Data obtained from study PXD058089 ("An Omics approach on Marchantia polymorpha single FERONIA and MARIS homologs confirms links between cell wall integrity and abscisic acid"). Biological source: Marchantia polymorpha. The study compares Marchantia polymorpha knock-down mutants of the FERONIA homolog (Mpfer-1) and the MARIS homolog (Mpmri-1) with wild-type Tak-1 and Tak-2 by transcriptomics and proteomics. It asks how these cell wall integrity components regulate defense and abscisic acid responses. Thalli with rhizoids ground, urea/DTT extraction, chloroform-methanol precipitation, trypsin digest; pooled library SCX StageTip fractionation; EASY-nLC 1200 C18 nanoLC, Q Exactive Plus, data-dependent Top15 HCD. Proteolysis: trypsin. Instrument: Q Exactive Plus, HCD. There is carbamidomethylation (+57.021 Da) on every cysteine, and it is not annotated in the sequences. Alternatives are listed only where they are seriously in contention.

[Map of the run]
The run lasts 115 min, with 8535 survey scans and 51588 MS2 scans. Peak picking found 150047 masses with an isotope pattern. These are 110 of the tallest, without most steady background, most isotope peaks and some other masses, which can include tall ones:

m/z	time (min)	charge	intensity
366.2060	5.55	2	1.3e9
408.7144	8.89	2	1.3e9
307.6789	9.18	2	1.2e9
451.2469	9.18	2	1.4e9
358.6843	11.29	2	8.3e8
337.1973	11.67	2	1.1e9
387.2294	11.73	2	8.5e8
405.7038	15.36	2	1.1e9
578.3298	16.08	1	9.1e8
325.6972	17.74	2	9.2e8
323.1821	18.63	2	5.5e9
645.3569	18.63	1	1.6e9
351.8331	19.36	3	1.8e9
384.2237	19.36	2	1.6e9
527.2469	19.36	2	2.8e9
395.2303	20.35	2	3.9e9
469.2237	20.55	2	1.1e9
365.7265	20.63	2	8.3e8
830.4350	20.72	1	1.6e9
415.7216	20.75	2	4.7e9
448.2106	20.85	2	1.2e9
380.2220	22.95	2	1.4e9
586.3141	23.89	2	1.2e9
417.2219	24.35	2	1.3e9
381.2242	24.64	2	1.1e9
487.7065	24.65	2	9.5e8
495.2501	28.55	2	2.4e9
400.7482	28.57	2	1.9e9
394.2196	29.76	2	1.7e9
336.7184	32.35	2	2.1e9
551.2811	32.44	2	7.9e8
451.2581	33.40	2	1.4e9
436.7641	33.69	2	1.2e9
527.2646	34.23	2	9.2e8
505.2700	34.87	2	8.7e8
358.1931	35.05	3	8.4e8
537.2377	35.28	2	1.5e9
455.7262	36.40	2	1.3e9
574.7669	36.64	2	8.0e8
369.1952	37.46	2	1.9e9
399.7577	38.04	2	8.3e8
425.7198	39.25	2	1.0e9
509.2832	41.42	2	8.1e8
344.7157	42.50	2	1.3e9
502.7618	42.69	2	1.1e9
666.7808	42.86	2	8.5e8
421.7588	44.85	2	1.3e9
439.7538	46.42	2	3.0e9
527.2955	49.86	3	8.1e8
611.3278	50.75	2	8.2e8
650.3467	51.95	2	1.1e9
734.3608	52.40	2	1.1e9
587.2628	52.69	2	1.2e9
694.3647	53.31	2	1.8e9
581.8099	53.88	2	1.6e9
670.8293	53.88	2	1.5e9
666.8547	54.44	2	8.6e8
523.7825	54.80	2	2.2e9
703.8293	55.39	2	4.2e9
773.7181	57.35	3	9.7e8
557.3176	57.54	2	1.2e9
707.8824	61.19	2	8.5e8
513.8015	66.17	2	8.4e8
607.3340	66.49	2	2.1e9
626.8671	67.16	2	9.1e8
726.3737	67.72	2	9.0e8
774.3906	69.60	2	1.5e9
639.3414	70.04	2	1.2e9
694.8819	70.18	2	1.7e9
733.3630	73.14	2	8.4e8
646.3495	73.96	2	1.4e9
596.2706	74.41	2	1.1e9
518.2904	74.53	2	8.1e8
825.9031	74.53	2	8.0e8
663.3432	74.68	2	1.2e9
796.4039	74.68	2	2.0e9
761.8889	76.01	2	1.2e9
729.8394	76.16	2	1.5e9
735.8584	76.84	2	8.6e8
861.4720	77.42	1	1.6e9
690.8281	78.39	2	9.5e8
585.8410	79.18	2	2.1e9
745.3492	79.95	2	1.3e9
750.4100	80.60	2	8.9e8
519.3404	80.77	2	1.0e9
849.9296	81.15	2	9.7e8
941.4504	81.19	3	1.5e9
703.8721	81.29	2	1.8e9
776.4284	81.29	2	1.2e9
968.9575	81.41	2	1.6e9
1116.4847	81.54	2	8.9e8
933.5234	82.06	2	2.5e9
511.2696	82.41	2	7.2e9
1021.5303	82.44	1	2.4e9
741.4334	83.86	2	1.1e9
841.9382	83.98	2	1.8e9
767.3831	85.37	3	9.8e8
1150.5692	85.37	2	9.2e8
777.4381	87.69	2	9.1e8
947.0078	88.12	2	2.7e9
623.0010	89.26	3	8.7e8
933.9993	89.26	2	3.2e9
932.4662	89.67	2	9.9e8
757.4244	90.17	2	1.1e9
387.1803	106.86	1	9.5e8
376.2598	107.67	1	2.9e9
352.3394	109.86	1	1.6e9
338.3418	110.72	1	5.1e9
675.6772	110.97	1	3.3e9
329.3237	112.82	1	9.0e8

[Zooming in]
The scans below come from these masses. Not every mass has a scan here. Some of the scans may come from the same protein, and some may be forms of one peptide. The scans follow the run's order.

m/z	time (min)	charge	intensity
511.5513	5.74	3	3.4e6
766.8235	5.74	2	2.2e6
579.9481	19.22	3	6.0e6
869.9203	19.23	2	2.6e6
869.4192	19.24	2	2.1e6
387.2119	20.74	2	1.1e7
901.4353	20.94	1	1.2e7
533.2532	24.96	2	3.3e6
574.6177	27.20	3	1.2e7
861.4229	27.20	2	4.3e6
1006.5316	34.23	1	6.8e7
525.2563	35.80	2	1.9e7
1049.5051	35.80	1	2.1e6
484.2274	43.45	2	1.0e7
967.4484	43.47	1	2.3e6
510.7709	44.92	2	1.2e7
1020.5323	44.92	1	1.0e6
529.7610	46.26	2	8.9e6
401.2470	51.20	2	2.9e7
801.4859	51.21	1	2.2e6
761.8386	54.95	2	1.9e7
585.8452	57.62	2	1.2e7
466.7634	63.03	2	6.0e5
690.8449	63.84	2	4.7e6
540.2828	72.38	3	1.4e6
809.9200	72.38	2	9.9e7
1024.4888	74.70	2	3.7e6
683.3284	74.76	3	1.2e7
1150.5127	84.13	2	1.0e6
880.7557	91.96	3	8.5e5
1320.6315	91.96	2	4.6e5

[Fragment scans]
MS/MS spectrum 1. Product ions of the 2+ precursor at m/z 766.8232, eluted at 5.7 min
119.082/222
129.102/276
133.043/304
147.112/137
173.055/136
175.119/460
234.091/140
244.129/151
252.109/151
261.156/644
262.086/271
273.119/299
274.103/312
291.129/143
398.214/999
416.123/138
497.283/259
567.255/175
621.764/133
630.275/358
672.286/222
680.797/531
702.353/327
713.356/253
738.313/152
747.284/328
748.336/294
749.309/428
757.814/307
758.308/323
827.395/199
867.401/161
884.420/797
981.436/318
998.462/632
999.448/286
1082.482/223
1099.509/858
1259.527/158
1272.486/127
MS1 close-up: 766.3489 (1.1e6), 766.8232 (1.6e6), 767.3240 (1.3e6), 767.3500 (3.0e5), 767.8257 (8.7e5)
Ions assigned: y1 +K (147.112), y2 +N (261.156), y3 +H (398.214), y4 +V (497.283), y6 +SE (713.356), y7 +N (827.395), y8 +G (884.420), y9 +N (998.462), y10 +T (1099.509), y11^2 +C (630.275), y12^2 +T (680.797), y13^2 +D (738.313), b2 +GD (173.055), b3 +T (274.103), b12 (1272.486), y1-18 (129.102), y2-17 (244.129), y8-17 (867.401), y9-17 (981.436), y10-17 (1082.482), y11-17^2 (621.764), y12-17^2 (672.286), b4-18 (416.123), prec-18^2 (757.814), prec-17^2 (758.308), internal TC-28 (234.091), internal HN (252.109), internal TC (262.086), internal TNG (273.119), imm C(cam) (133.043)
Top hit: GDTCTNGNSEVHNK
Confidence: confident

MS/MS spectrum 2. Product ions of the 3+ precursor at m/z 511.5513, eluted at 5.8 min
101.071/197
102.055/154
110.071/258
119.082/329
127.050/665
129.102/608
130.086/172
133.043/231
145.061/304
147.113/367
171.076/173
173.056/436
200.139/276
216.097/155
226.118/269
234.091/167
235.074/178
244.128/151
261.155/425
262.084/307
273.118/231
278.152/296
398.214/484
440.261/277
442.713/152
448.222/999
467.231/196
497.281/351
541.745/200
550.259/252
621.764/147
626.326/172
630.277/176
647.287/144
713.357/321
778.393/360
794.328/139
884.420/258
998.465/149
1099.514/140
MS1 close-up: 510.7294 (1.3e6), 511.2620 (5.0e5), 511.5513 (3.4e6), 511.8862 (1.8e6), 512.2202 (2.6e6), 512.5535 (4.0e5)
Same neutral mass as scan 1, at another charge and at about the same time. The peaks in common include that scan's y2, y3, y4, y6, y8, y9, y10 and y11^2.
Ions assigned: y1 +K (147.113), y2 +N (261.155), y3 +H (398.214), y4 +V (497.281), y5 +E (626.326), y6 +S (713.357), y8 +GN (884.420), y8^2 (442.713), y9 +N (998.465), y10 +T (1099.514), y10^2 (550.259), y11^2 +C (630.277), b2 +GD (173.056), y1-18 (129.102), y1-17 (130.086), y2-17 (244.128), y10-17^2 (541.745), y11-17^2 (621.764), a2 (145.061), internal TN (216.097), internal TC-28 (234.091), internal TC (262.084), internal TNG (273.118), imm E (102.055), imm H (110.071), imm C(cam) (133.043)
Top hit: GDTCTNGNSEVHNK
Confidence: confident

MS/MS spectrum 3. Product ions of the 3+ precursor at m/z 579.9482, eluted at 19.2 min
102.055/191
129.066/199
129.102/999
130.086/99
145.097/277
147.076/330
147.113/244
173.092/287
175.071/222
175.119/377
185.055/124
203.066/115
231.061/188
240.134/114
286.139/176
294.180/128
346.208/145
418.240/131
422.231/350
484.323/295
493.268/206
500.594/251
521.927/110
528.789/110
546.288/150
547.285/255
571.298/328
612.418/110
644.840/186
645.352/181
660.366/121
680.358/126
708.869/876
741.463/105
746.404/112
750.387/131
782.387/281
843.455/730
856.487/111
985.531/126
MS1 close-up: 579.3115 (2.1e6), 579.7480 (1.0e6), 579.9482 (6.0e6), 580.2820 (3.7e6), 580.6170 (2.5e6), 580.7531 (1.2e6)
Ions assigned: y1 +K (147.113), y3 +AQ (346.208), y5 +AE (546.288), y6 +V (645.352), y7 +T (746.404), y8 +P (843.455), y8^2 (422.231), y12^2 (644.840), y13^2 +A (680.358), y14^2 +G (708.869), y15^2 +M[Oxidation] (782.387), y15^3 (521.927), b2 +SS (175.071), y1-18 (129.102), y1-17 (130.086), y15-64^2 (750.387), a2 (147.076), internal GA (129.066), imm E (102.055)
Top hit: SSM[Oxidation]GAESTKPTVAEAQK
Confidence: confident
Likely interfering peptide: TAEDEKPLVR (2+), giving b2 (173.092), y1 (175.119), y4 (484.323), y5 (612.418), y6 (741.463), y7 (856.487), y8 (985.531)

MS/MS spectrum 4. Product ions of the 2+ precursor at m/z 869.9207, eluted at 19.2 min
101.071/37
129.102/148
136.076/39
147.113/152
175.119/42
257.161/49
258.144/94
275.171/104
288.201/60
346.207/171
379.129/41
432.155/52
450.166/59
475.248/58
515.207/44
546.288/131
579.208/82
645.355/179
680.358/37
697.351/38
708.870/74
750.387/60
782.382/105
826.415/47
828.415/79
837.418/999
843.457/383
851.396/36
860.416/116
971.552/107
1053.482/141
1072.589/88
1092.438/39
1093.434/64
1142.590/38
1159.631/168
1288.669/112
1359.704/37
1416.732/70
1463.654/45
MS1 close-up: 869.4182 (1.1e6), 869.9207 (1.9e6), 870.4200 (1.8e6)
Ions assigned: y1 +K (147.113), y2 +Q (275.171), y3 +A (346.207), y4 +E (475.248), y5 +A (546.288), y6 +V (645.355), y8 +PT (843.457), y9 +K (971.552), y10 +T (1072.589), y11 +S (1159.631), y12 +E (1288.669), y13 +A (1359.704), y13^2 (680.358), y14 +G (1416.732), y14^2 (708.870), y15^2 +M[Oxidation] (782.382), b4 (379.129), b5 +A (450.166), b6 +E (579.208), b15 (1463.654), y1-18 (129.102), y2-18 (257.161), y2-17 (258.144), y15-64^2 (750.387), b5-18 (432.155), b6-64 (515.207), prec-64^2 (837.418), prec-18^2 (860.416), imm Q (101.071)
Top hit: SSM[Oxidation]GAESTKPTVAEAQK as its M+1 isotope
Confidence: confident

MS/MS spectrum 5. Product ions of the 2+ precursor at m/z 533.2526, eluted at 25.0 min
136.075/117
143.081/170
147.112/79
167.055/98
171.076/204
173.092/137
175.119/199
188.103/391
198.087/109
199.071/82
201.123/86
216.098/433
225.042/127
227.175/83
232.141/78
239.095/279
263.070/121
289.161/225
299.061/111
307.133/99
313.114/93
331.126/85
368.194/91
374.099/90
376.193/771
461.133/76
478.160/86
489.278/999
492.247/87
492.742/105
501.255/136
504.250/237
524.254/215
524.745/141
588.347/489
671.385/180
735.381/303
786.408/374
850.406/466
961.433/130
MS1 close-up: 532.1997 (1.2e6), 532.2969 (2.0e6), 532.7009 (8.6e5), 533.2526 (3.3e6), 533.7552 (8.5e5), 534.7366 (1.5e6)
Ions assigned: y1 +R (175.119), y2 +G (232.141), y3 +G (289.161), y4 +S (376.193), y5 +L (489.278), y6 +V (588.347), y7 +M[Oxidation] (735.381), y7^2 (368.194), y8 +D (850.406), b2 +NT (216.098), b3 +D (331.126), b4 +M[Oxidation] (478.160), y7-64 (671.385), y8-64 (786.408), b2-18 (198.087), b2-17 (199.071), b3-18 (313.114), b4-17 (461.133), a2 (188.103), prec-64^2 (501.255), prec-17^2 (524.745), internal LS (201.123), internal DM[Oxidation] (263.070)
Top hit: NTDM[Oxidation]VLSGGR
Confidence: confident

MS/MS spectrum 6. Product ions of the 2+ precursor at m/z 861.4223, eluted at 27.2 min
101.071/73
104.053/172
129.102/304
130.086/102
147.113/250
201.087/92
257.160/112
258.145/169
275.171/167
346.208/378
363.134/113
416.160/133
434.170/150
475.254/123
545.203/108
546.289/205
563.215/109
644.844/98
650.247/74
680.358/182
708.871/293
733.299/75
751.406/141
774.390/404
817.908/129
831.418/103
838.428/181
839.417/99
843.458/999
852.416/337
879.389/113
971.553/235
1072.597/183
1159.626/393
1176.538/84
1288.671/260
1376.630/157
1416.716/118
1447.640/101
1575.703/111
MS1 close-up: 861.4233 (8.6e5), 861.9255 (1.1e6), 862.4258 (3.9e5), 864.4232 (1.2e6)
Against scan 3, the neutral mass is about 15.99 Da lighter. The peaks in common include scan 3's y1, y3, y5, y8, y12^2, y13^2 and y14^2. Shifted by that mass, divided by the ion's charge: scan 3's y15^2 to 774.390.
Ions assigned: y1 +K (147.113), y2 +Q (275.171), y3 +A (346.208), y4 +E (475.254), y5 +A (546.289), y8 +PTV (843.458), y9 +K (971.553), y10 +T (1072.597), y11 +S (1159.626), y12 +E (1288.671), y12^2 (644.844), y13^2 +A (680.358), y14^2 +G (708.871), y15^2 +M (774.390), y16^2 +S (817.908), b4 (363.134), b5 +A (434.170), b6 +E (563.215), b7 +S (650.247), b9 +TK (879.389), b14 (1376.630), y1-18 (129.102), y1-17 (130.086), y2-18 (257.160), y2-17 (258.145), b5-18 (416.160), b6-18 (545.203), prec-18^2 (852.416), internal AE (201.087), imm Q (101.071), imm M (104.053)
Top hit: SSMGAESTKPTVAEAQK
Confidence: confident

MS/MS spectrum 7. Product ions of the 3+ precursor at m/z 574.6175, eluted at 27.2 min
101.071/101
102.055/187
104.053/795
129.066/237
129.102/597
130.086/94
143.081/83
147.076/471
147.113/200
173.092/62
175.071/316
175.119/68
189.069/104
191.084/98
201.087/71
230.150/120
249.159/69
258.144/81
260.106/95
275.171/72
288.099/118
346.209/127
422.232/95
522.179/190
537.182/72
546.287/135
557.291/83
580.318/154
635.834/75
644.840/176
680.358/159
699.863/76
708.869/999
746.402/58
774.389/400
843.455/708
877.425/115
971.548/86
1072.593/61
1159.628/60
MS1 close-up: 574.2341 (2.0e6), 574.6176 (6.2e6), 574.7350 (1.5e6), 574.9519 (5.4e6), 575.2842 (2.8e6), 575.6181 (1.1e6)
The same neutral mass as scan 6, at another charge and at about the same time. The peaks in common include scan 6's y8, y9, y10, y11, y12^2, y13^2, y14^2 and y15^2.
Ions assigned: y1 +K (147.113), y2 +Q (275.171), y3 +A (346.209), y5 +AE (546.287), y7 +TV (746.402), y8 +P (843.455), y8^2 (422.232), y9 +K (971.548), y10 +T (1072.593), y11 +S (1159.628), y11^2 (580.318), y12^2 +E (644.840), y13^2 +A (680.358), y14^2 +G (708.869), y15^2 +M (774.389), b2 +SS (175.071), y1-18 (129.102), y1-17 (130.086), y2-17 (258.144), y12-18^2 (635.834), y14-18^2 (699.863), b3-18 (288.099), a2 (147.076), internal GA (129.066), internal AE-28 (173.092), internal MG (189.069), internal AE (201.087), internal TK (230.150), internal MGA (260.106), imm Q (101.071), imm E (102.055), imm M (104.053)
Top hit: SSMGAESTKPTVAEAQK
Confidence: confident

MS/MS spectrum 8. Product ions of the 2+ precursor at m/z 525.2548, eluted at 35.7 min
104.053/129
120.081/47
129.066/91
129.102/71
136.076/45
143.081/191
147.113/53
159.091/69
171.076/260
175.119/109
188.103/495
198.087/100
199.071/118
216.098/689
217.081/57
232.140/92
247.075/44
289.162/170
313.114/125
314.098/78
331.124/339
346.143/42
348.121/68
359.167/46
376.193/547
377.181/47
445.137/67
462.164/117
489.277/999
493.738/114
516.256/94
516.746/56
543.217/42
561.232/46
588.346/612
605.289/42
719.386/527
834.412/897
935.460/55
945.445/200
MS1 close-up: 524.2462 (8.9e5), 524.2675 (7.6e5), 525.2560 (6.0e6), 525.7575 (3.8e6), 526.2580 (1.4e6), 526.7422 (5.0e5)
Compared with scan 5, the neutral mass is about 16.00 Da lighter. Shared peaks include that scan's b2, b3, y1, y2, y3, y4, y5 and y6. Shifted by that mass: scan 5's b4 to 462.164, y7 to 719.386, y8 to 834.412.
Ions assigned: y1 +R (175.119), y2 +G (232.140), y3 +G (289.162), y4 +S (376.193), y5 +L (489.277), y6 +V (588.346), y7 +M (719.386), y8 +D (834.412), y9 +T (935.460), b2 +NT (216.098), b3 +D (331.124), b4 +M (462.164), b5 +V (561.232), y4-17 (359.167), b2-18 (198.087), b2-17 (199.071), b3-18 (313.114), b3-17 (314.098), b4-17 (445.137), b5-18 (543.217), a2 (188.103), prec-17^2 (516.746), internal TD (217.081), internal DM (247.075), internal DMV (346.143), internal TDM (348.121), imm M (104.053)
Top hit: NTDMVLSGGR
Confidence: confident

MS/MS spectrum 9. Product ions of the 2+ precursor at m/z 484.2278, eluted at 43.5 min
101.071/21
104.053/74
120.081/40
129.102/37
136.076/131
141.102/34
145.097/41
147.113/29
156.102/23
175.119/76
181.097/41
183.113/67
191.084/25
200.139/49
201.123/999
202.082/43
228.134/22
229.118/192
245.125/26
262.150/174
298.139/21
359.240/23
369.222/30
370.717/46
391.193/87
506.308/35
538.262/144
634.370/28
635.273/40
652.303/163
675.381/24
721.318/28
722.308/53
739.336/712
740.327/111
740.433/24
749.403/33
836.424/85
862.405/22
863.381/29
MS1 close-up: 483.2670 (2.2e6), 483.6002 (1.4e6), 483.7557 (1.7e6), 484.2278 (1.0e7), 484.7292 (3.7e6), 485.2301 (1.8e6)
Ions assigned: y1 +R (175.119), y2 +S (262.150), y3 +E (391.193), y4 +F (538.262), y5 +N (652.303), y6 +S (739.336), b2 +DL (229.118), y2-17 (245.125), y5-17 (635.273), y6-18 (721.318), y6-17 (722.308), b3-18 (298.139), a2 (201.123), internal SN (202.082), imm F (120.081)
Top hit: DLSNFESR
Confidence: confident

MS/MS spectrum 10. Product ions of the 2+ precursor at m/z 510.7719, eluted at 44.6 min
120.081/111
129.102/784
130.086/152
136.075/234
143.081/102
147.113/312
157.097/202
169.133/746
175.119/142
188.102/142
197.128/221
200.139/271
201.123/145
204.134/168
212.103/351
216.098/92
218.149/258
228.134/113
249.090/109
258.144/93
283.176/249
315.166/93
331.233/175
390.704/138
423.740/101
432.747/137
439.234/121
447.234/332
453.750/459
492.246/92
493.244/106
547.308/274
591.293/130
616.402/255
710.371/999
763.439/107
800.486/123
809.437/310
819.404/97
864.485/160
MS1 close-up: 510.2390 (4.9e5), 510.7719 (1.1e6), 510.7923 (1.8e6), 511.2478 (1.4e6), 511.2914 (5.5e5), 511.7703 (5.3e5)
Ions assigned: y1 +K (147.113), y2 +A (218.149), y3 +L (331.233), y5 +SE (547.308), y6 +Y (710.371), y7 +V (809.437), y8^2 +P (453.750), b3 +GGP (212.103), y1-18 (129.102), y1-17 (130.086), y2-18 (200.139), y2-17 (201.123), imm Y (136.075)
Top hit: GGPVYSELAK
Confidence: confident
Likely interfering peptide: GVTM[Oxidation]TALLAK (2+), giving b2 (157.097), b3 (258.144), y6 (616.402), y7 (763.439), y8 (864.485)

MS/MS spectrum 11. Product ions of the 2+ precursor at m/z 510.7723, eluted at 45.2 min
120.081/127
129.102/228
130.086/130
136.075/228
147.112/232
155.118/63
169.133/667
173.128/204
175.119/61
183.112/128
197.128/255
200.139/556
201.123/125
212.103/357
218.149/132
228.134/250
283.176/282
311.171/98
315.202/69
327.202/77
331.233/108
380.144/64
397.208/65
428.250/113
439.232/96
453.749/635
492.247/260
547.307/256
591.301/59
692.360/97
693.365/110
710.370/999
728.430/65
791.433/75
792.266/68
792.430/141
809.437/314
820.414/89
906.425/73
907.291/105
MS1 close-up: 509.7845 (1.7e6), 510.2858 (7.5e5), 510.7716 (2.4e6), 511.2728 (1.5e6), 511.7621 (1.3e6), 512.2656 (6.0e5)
The same precursor as scan 10. The peaks in common include scan 10's b3, y1, y2, y3, y5, y6, y7 and y8^2.
Ions assigned: y1 +K (147.112), y2 +A (218.149), y3 +L (331.233), y5 +SE (547.307), y6 +Y (710.370), y7 +V (809.437), y8^2 +P (453.749), b3 +GGP (212.103), b4 +V (311.171), y1-18 (129.102), y1-17 (130.086), y2-18 (200.139), y2-17 (201.123), y6-18 (692.360), y7-18 (791.433), a4 (283.176), internal PV-28 (169.133), internal PV (197.128), internal YSE (380.144), imm Y (136.075)
Top hit: GGPVYSELAK
Confidence: confident

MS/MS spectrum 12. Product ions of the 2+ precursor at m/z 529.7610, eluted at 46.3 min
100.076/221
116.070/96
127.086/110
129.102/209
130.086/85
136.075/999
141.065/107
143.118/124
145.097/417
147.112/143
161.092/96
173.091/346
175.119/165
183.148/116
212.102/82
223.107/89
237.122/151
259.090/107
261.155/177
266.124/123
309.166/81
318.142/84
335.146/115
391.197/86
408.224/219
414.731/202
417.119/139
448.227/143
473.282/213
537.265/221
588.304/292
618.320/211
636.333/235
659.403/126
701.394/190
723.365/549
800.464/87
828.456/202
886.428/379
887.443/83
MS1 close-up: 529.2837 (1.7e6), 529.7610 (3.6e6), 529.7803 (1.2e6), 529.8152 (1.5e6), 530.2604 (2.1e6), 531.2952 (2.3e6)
Ions assigned: y1 +K (147.112), y2 +N (261.155), y3 +F (408.224), y4 +E (537.265), y5 +V (636.333), y6 +S (723.365), y7 +Y (886.428), b2 +AT (173.091), y1-18 (129.102), y1-17 (130.086), y3-17 (391.197), y5-18 (618.320), b3-18 (318.142), a2 (145.097), imm Y (136.075)
Top hit: ATYSVEFNK
Confidence: confident

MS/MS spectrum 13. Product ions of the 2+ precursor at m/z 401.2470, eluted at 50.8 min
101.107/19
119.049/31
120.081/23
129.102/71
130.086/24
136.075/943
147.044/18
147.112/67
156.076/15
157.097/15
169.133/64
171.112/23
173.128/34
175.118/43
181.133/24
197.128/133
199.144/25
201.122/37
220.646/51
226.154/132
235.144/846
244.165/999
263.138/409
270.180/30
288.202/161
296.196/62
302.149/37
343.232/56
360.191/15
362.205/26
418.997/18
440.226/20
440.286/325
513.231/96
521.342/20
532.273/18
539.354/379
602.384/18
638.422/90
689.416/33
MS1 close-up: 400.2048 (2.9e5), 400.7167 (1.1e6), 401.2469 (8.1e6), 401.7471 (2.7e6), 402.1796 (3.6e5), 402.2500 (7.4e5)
Ions assigned: y1 +K (147.112), y2 +P (244.165), y3 +V (343.232), y4 +P (440.286), y4^2 (220.646), y5 +V (539.354), y5^2 (270.180), y6 +V (638.422), b2 +YV (263.138), b3 +V (362.205), y1-18 (129.102), y1-17 (130.086), y2-18 (226.154), a2 (235.144), internal VP-28 (169.133), internal VP (197.128), internal VV (199.144), internal VVP (296.196), imm K (101.107), imm Y (136.075)
Top hit: YVVPVPK
Confidence: confident

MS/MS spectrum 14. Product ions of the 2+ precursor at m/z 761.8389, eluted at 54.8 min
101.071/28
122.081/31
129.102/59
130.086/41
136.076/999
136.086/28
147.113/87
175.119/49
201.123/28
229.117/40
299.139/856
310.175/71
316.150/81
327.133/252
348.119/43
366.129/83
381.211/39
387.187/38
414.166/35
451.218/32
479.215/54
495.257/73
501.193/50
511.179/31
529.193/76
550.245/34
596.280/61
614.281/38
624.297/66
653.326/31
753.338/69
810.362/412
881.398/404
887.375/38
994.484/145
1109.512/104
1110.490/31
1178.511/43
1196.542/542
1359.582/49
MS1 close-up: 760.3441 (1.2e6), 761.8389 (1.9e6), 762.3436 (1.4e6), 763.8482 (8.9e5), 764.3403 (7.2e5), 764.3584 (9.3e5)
Ions assigned: y1 +K (147.113), y2 +Y (310.175), y3 +A (381.211), y4 +N (495.257), y5 +E (624.297), y6 +E (753.338), y7 +G (810.362), y8 +A (881.398), y9 +L (994.484), y10 +D (1109.512), y11 +S (1196.542), b2 +YY (327.133), b3 +S (414.166), b4 +D (529.193), y1-18 (129.102), y1-17 (130.086), b4-18 (511.179), a2 (299.139), a4 (501.193), internal DL-28 (201.123), internal DL (229.117), internal SDL (316.150), internal YSD-18 (348.119), internal YSD (366.129), internal SDLA (387.187), internal YSDL (479.215), imm Y (136.076)
Top hit: YYSDLAGEENAYK
Confidence: confident

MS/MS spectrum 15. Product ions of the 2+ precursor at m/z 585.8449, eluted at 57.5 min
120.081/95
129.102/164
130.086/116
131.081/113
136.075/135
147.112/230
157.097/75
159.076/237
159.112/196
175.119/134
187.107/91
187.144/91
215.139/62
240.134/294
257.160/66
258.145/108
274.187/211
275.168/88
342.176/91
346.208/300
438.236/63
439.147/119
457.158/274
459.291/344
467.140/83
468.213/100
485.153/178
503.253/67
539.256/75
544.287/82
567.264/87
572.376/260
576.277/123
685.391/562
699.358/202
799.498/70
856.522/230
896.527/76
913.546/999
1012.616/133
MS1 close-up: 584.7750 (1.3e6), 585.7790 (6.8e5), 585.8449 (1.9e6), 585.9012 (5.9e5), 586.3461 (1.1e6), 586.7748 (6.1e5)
Ions assigned: y1 +K (147.112), y2 +Q (275.168), y3 +A (346.208), y4 +L (459.291), y5 +I (572.376), y7 +NL (799.498), y8 +G (856.522), y9 +G (913.546), y10 +V (1012.616), b2 +AS (159.076), b3 +V (258.145), b10 (896.527), y1-18 (129.102), y1-17 (130.086), y2-18 (257.160), b3-18 (240.134), b6-18 (468.213), a2 (131.081), internal VG (157.097), internal SV-28 (159.112), internal SV (187.107), internal GGNL (342.176)
Top hit: ASVGGNLILAQK
Confidence: confident

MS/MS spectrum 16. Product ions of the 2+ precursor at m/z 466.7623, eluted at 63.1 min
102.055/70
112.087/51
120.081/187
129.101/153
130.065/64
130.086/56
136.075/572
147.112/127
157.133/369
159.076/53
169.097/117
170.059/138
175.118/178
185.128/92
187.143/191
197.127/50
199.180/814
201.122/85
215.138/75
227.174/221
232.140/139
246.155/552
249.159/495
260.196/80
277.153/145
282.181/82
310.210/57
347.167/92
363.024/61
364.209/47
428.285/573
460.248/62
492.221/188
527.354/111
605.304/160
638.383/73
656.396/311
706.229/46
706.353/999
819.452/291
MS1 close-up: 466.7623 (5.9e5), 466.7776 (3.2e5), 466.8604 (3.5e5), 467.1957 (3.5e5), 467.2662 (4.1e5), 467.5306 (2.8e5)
Ions assigned: y1 +R (175.118), y2 +A (246.155), y4 +MD (492.221), y5 +I (605.304), y6 +T (706.353), b2 +LI (227.174), b3-18 (310.210), a2 (199.180), internal IT-28 (187.143), internal IT-18 (197.127), internal IT (215.138), imm R-17 (112.087)
Top hit: LITIMDAR
Confidence: fairly confident
Likely interfering peptide: LYEVPALK (2+), giving y1 (147.112), y2 (260.196), b2 (277.153), y4 (428.285), y5 (527.354), y6 (656.396), y7 (819.452)

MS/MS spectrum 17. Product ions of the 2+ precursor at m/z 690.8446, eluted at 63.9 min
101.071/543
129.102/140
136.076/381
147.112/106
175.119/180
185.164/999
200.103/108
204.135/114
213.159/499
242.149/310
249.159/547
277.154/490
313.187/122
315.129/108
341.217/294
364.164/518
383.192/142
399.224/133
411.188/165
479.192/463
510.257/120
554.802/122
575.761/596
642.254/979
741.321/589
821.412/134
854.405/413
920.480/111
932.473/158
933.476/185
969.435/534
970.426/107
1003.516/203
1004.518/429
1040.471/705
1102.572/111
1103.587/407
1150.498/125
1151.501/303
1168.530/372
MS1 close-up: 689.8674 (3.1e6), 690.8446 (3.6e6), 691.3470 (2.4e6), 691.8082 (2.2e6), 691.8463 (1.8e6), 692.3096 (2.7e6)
Ions assigned: y1 +K (147.112), y2 +G (204.135), y3 +C (364.164), y4 +D (479.192), y5 +Y (642.254), y6 +V (741.321), y7 +L (854.405), y8 +D (969.435), y9 +A (1040.471), y10 +Q (1168.530), b2 +VL (213.159), b3 +Q (341.217), y1-18 (129.102), y10-17 (1151.501), y10-18^2 (575.761), b5-17 (510.257), a2 (185.164), internal QA (200.103), internal LQ (242.149), internal LQA (313.187), internal QAD (315.129), internal ADLV (399.224), imm Q (101.071), imm Y (136.076)
Top hit: VLQADLVYDCGK
Confidence: confident

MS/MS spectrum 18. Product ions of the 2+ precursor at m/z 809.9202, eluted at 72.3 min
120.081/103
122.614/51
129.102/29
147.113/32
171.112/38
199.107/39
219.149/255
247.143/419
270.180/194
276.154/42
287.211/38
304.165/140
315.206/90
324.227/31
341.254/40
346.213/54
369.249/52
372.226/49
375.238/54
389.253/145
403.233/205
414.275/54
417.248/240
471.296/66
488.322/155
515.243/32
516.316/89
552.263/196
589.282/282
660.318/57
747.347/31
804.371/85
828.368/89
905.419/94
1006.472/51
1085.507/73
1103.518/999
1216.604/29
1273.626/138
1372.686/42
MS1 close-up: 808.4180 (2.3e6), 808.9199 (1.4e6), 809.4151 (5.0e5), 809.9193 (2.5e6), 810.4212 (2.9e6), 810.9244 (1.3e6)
Ions assigned: y1 +K (147.113), y2 +E (276.154), y5 +PTD (589.282), y6 +A (660.318), y7 +S (747.347), y8 +G (804.371), y9 +T (905.419), y10 +T (1006.472), y11 +P (1103.518), y11^2 (552.263), y12 +L (1216.604), y13 +G (1273.626), y14 +V (1372.686), b2 +VF (247.143), b3 +V (346.213), b4 +G (403.233), b5 +L (516.316), y1-18 (129.102), y11-18 (1085.507), a2 (219.149), a4 (375.238), a5 (488.322), internal GL (171.112), internal PT (199.107), internal VGL (270.180), internal FVG (304.165), internal FVGL (417.248), internal PTTGSA (515.243), imm F (120.081)
Top hit: VFVGLPTTGSAPTDEK
Confidence: confident

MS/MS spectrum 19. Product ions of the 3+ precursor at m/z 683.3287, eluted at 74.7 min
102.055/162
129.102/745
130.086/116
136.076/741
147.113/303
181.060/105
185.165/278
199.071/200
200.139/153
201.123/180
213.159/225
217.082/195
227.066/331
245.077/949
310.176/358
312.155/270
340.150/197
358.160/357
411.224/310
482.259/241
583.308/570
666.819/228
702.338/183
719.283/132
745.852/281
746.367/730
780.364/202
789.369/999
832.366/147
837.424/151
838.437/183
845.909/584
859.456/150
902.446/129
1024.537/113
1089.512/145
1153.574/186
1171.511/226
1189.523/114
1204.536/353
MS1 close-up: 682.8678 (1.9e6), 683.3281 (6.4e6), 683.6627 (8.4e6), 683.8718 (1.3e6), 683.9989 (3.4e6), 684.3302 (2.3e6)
Ions assigned: y1 +K (147.113), y2 +Y (310.176), y3 +T (411.224), y4 +A (482.259), y5 +T (583.308), y6 +Y (746.367), y7 +L (859.456), y9 +DD (1089.512), y10 +D (1204.536), y11^2 +K (666.819), y12^2 +A (702.338), y13^2 +S (745.852), y14^2 +S (789.369), y15^2 +L (845.909), y16^2 +I (902.446), b2 +ED (245.077), b3 +I (358.160), b11 (1189.523), y1-18 (129.102), y1-17 (130.086), y14-18^2 (780.364), b2-18 (227.066), b3-18 (340.150), b11-18 (1171.511), a1 (102.055), a2 (217.082), internal AK (200.139), internal LS (201.123), imm Y (136.076)
Top hit: EDILSSAKDDDLYTATYK
Confidence: confident

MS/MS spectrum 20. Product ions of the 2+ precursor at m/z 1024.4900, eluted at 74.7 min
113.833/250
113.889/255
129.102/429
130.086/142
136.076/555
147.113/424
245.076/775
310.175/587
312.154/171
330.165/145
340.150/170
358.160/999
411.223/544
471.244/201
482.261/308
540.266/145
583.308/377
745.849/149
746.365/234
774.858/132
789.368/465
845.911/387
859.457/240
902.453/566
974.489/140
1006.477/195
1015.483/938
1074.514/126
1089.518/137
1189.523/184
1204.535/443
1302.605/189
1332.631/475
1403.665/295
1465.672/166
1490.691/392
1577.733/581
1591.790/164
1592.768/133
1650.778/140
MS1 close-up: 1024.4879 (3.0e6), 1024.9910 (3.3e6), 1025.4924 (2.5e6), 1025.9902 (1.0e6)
Same neutral mass as scan 19, in a different charge state and at about the same time. The peaks in common include scan 19's y6, y7, y9, y10, y13^2, y14^2, y15^2 and y16^2.
Ions assigned: y1 +K (147.113), y2 +Y (310.175), y3 +T (411.223), y4 +A (482.261), y5 +T (583.308), y6 +Y (746.365), y7 +L (859.457), y8 +D (974.489), y9 +D (1089.518), y10 +D (1204.535), y11 +K (1332.631), y12 +A (1403.665), y13 +S (1490.691), y13^2 (745.849), y14 +S (1577.733), y14^2 (789.368), y15^2 +L (845.911), y16^2 +I (902.453), b2 +ED (245.076), b3 +I (358.160), b4 +L (471.244), b11 (1189.523), b12 +L (1302.605), b13 +Y (1465.672), y1-18 (129.102), y1-17 (130.086), b3-18 (340.150), b5-18 (540.266), b14-18^2 (774.858), a3 (330.165), prec-18^2 (1015.483), imm Y (136.076)
Top hit: EDILSSAKDDDLYTATYK
Confidence: confident

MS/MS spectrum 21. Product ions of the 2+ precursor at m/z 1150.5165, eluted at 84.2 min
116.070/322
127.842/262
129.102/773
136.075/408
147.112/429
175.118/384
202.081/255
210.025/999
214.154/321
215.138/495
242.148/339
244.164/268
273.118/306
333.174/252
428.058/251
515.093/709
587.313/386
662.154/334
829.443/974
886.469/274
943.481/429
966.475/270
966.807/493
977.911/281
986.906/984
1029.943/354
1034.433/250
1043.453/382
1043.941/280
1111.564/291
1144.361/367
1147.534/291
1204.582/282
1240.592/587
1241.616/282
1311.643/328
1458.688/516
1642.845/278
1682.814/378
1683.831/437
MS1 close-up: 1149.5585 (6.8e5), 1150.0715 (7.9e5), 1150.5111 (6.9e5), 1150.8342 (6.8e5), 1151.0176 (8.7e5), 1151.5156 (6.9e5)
Ions assigned: -
Top hit: no confident match

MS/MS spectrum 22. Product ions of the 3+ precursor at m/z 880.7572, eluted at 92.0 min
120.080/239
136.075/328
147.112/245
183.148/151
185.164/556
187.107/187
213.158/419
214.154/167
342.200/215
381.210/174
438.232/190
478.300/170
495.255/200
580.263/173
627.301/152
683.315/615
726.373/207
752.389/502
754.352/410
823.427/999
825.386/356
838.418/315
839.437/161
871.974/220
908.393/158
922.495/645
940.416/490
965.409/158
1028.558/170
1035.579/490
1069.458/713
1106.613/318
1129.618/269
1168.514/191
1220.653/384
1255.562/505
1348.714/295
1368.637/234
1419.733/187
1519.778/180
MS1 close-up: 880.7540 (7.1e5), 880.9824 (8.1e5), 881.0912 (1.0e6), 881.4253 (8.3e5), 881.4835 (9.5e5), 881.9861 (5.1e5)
Ions assigned: y1 +K (147.112), y3 +SF (381.210), y4 +N (495.255), y6 +GM (683.315), y7 +A (754.352), y8 +A (825.386), y9 +D (940.416), y10 +E (1069.458), y11 +V (1168.514), y12 +S (1255.562), y13 +L (1368.637), y16^2 +PPI (838.418), b8 (908.393), b9 +G (965.409), a2 (187.107), imm F (120.080), imm Y (136.075)
Top hit: VDYDNSTLGPPILSVEDAAGMNSFK
Confidence: confident
Likely interfering peptide: VIEAGANALVAGSAVYGAK (2+), giving b2 (213.158), b3 (342.200), y4 (438.232), b8 (726.373), y8 (752.389), y9 (823.427), y10 (922.495), y11 (1035.579), y12 (1106.613), y13 (1220.653), y15 (1348.714)

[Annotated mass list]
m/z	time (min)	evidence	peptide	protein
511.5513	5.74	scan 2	GDTCTNGNSEVHNK	FAD-binding PCMH-type domain-containing protein (A0A2R6XIP6)
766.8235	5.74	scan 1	GDTCTNGNSEVHNK	FAD-binding PCMH-type domain-containing protein (A0A2R6XIP6)
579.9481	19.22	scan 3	SSM[Oxidation]GAESTKPTVAEAQK	FAD-binding PCMH-type domain-containing protein (A0A2R6XIP6)
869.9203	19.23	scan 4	SSM[Oxidation]GAESTKPTVAEAQK as its M+1 isotope	FAD-binding PCMH-type domain-containing protein (A0A2R6XIP6)
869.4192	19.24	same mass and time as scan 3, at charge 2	SSM[Oxidation]GAESTKPTVAEAQK	FAD-binding PCMH-type domain-containing protein (A0A2R6XIP6)
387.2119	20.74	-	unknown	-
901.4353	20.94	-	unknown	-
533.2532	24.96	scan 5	NTDM[Oxidation]VLSGGR	FAD-binding PCMH-type domain-containing protein (A0A2R6XIP6)
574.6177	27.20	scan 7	SSMGAESTKPTVAEAQK	FAD-binding PCMH-type domain-containing protein (A0A2R6XIP6)
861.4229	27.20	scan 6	SSMGAESTKPTVAEAQK	FAD-binding PCMH-type domain-containing protein (A0A2R6XIP6)
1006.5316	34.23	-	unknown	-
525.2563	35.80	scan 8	NTDMVLSGGR	FAD-binding PCMH-type domain-containing protein (A0A2R6XIP6)
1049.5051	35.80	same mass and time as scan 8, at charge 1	NTDMVLSGGR	FAD-binding PCMH-type domain-containing protein (A0A2R6XIP6)
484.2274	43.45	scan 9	DLSNFESR	FAD-binding PCMH-type domain-containing protein (A0A2R6XIP6)
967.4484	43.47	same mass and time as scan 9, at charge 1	DLSNFESR	FAD-binding PCMH-type domain-containing protein (A0A2R6XIP6)
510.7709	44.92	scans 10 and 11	GGPVYSELAK	FAD-binding PCMH-type domain-containing protein (A0A2R6XIP6)
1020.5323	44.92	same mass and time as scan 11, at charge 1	GGPVYSELAK	FAD-binding PCMH-type domain-containing protein (A0A2R6XIP6)
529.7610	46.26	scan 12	ATYSVEFNK	FAD-binding PCMH-type domain-containing protein (A0A2R6XIP6)
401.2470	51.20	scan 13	YVVPVPK	Uncharacterized protein (A0A176W8F7)
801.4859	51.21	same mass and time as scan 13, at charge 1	YVVPVPK	Uncharacterized protein (A0A176W8F7)
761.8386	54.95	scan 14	YYSDLAGEENAYK	Uncharacterized protein (A0A176W8F7)
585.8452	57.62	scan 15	ASVGGNLILAQK	FAD-binding PCMH-type domain-containing protein (A0A2R6XIP6)
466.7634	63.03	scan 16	LITIMDAR	FAD-binding PCMH-type domain-containing protein (A0A2R6XIP6)
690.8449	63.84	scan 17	VLQADLVYDCGK	FAD-binding PCMH-type domain-containing protein (A0A2R6XIP6)
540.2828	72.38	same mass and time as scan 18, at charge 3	VFVGLPTTGSAPTDEK	Uncharacterized protein (A0A176W8F7)
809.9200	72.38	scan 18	VFVGLPTTGSAPTDEK	Uncharacterized protein (A0A176W8F7)
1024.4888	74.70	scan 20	EDILSSAKDDDLYTATYK	FAD-binding PCMH-type domain-containing protein (A0A2R6XIP6)
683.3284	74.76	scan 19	EDILSSAKDDDLYTATYK	FAD-binding PCMH-type domain-containing protein (A0A2R6XIP6)
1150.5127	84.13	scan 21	unknown	-
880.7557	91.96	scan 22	VDYDNSTLGPPILSVEDAAGMNSFK	FAD-binding PCMH-type domain-containing protein (A0A2R6XIP6)
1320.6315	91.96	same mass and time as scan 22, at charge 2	VDYDNSTLGPPILSVEDAAGMNSFK	FAD-binding PCMH-type domain-containing protein (A0A2R6XIP6)

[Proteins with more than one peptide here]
- Scans 1, 2, 3, 4, 5, 6, 7, 8, 9, 10, 11, 12, 15, 16, 17, 19, 20 and 22: 11 peptides of FAD-binding PCMH-type domain-containing protein (MARPO_0013s0153, A0A2R6XIP6). These scans cover residues 146-162, 320-337, 351-362, 511-528, 589-602, 788-812, 935-944, 949-957, 1082-1089 and 1282-1293 of its 1449 residues.
- Scans 13, 14 and 18: 3 peptides of Uncharacterized protein (AXG93_4831s1300, A0A176W8F7). These scans cover residues 176-188, 277-283 and 368-383 of its 387 residues.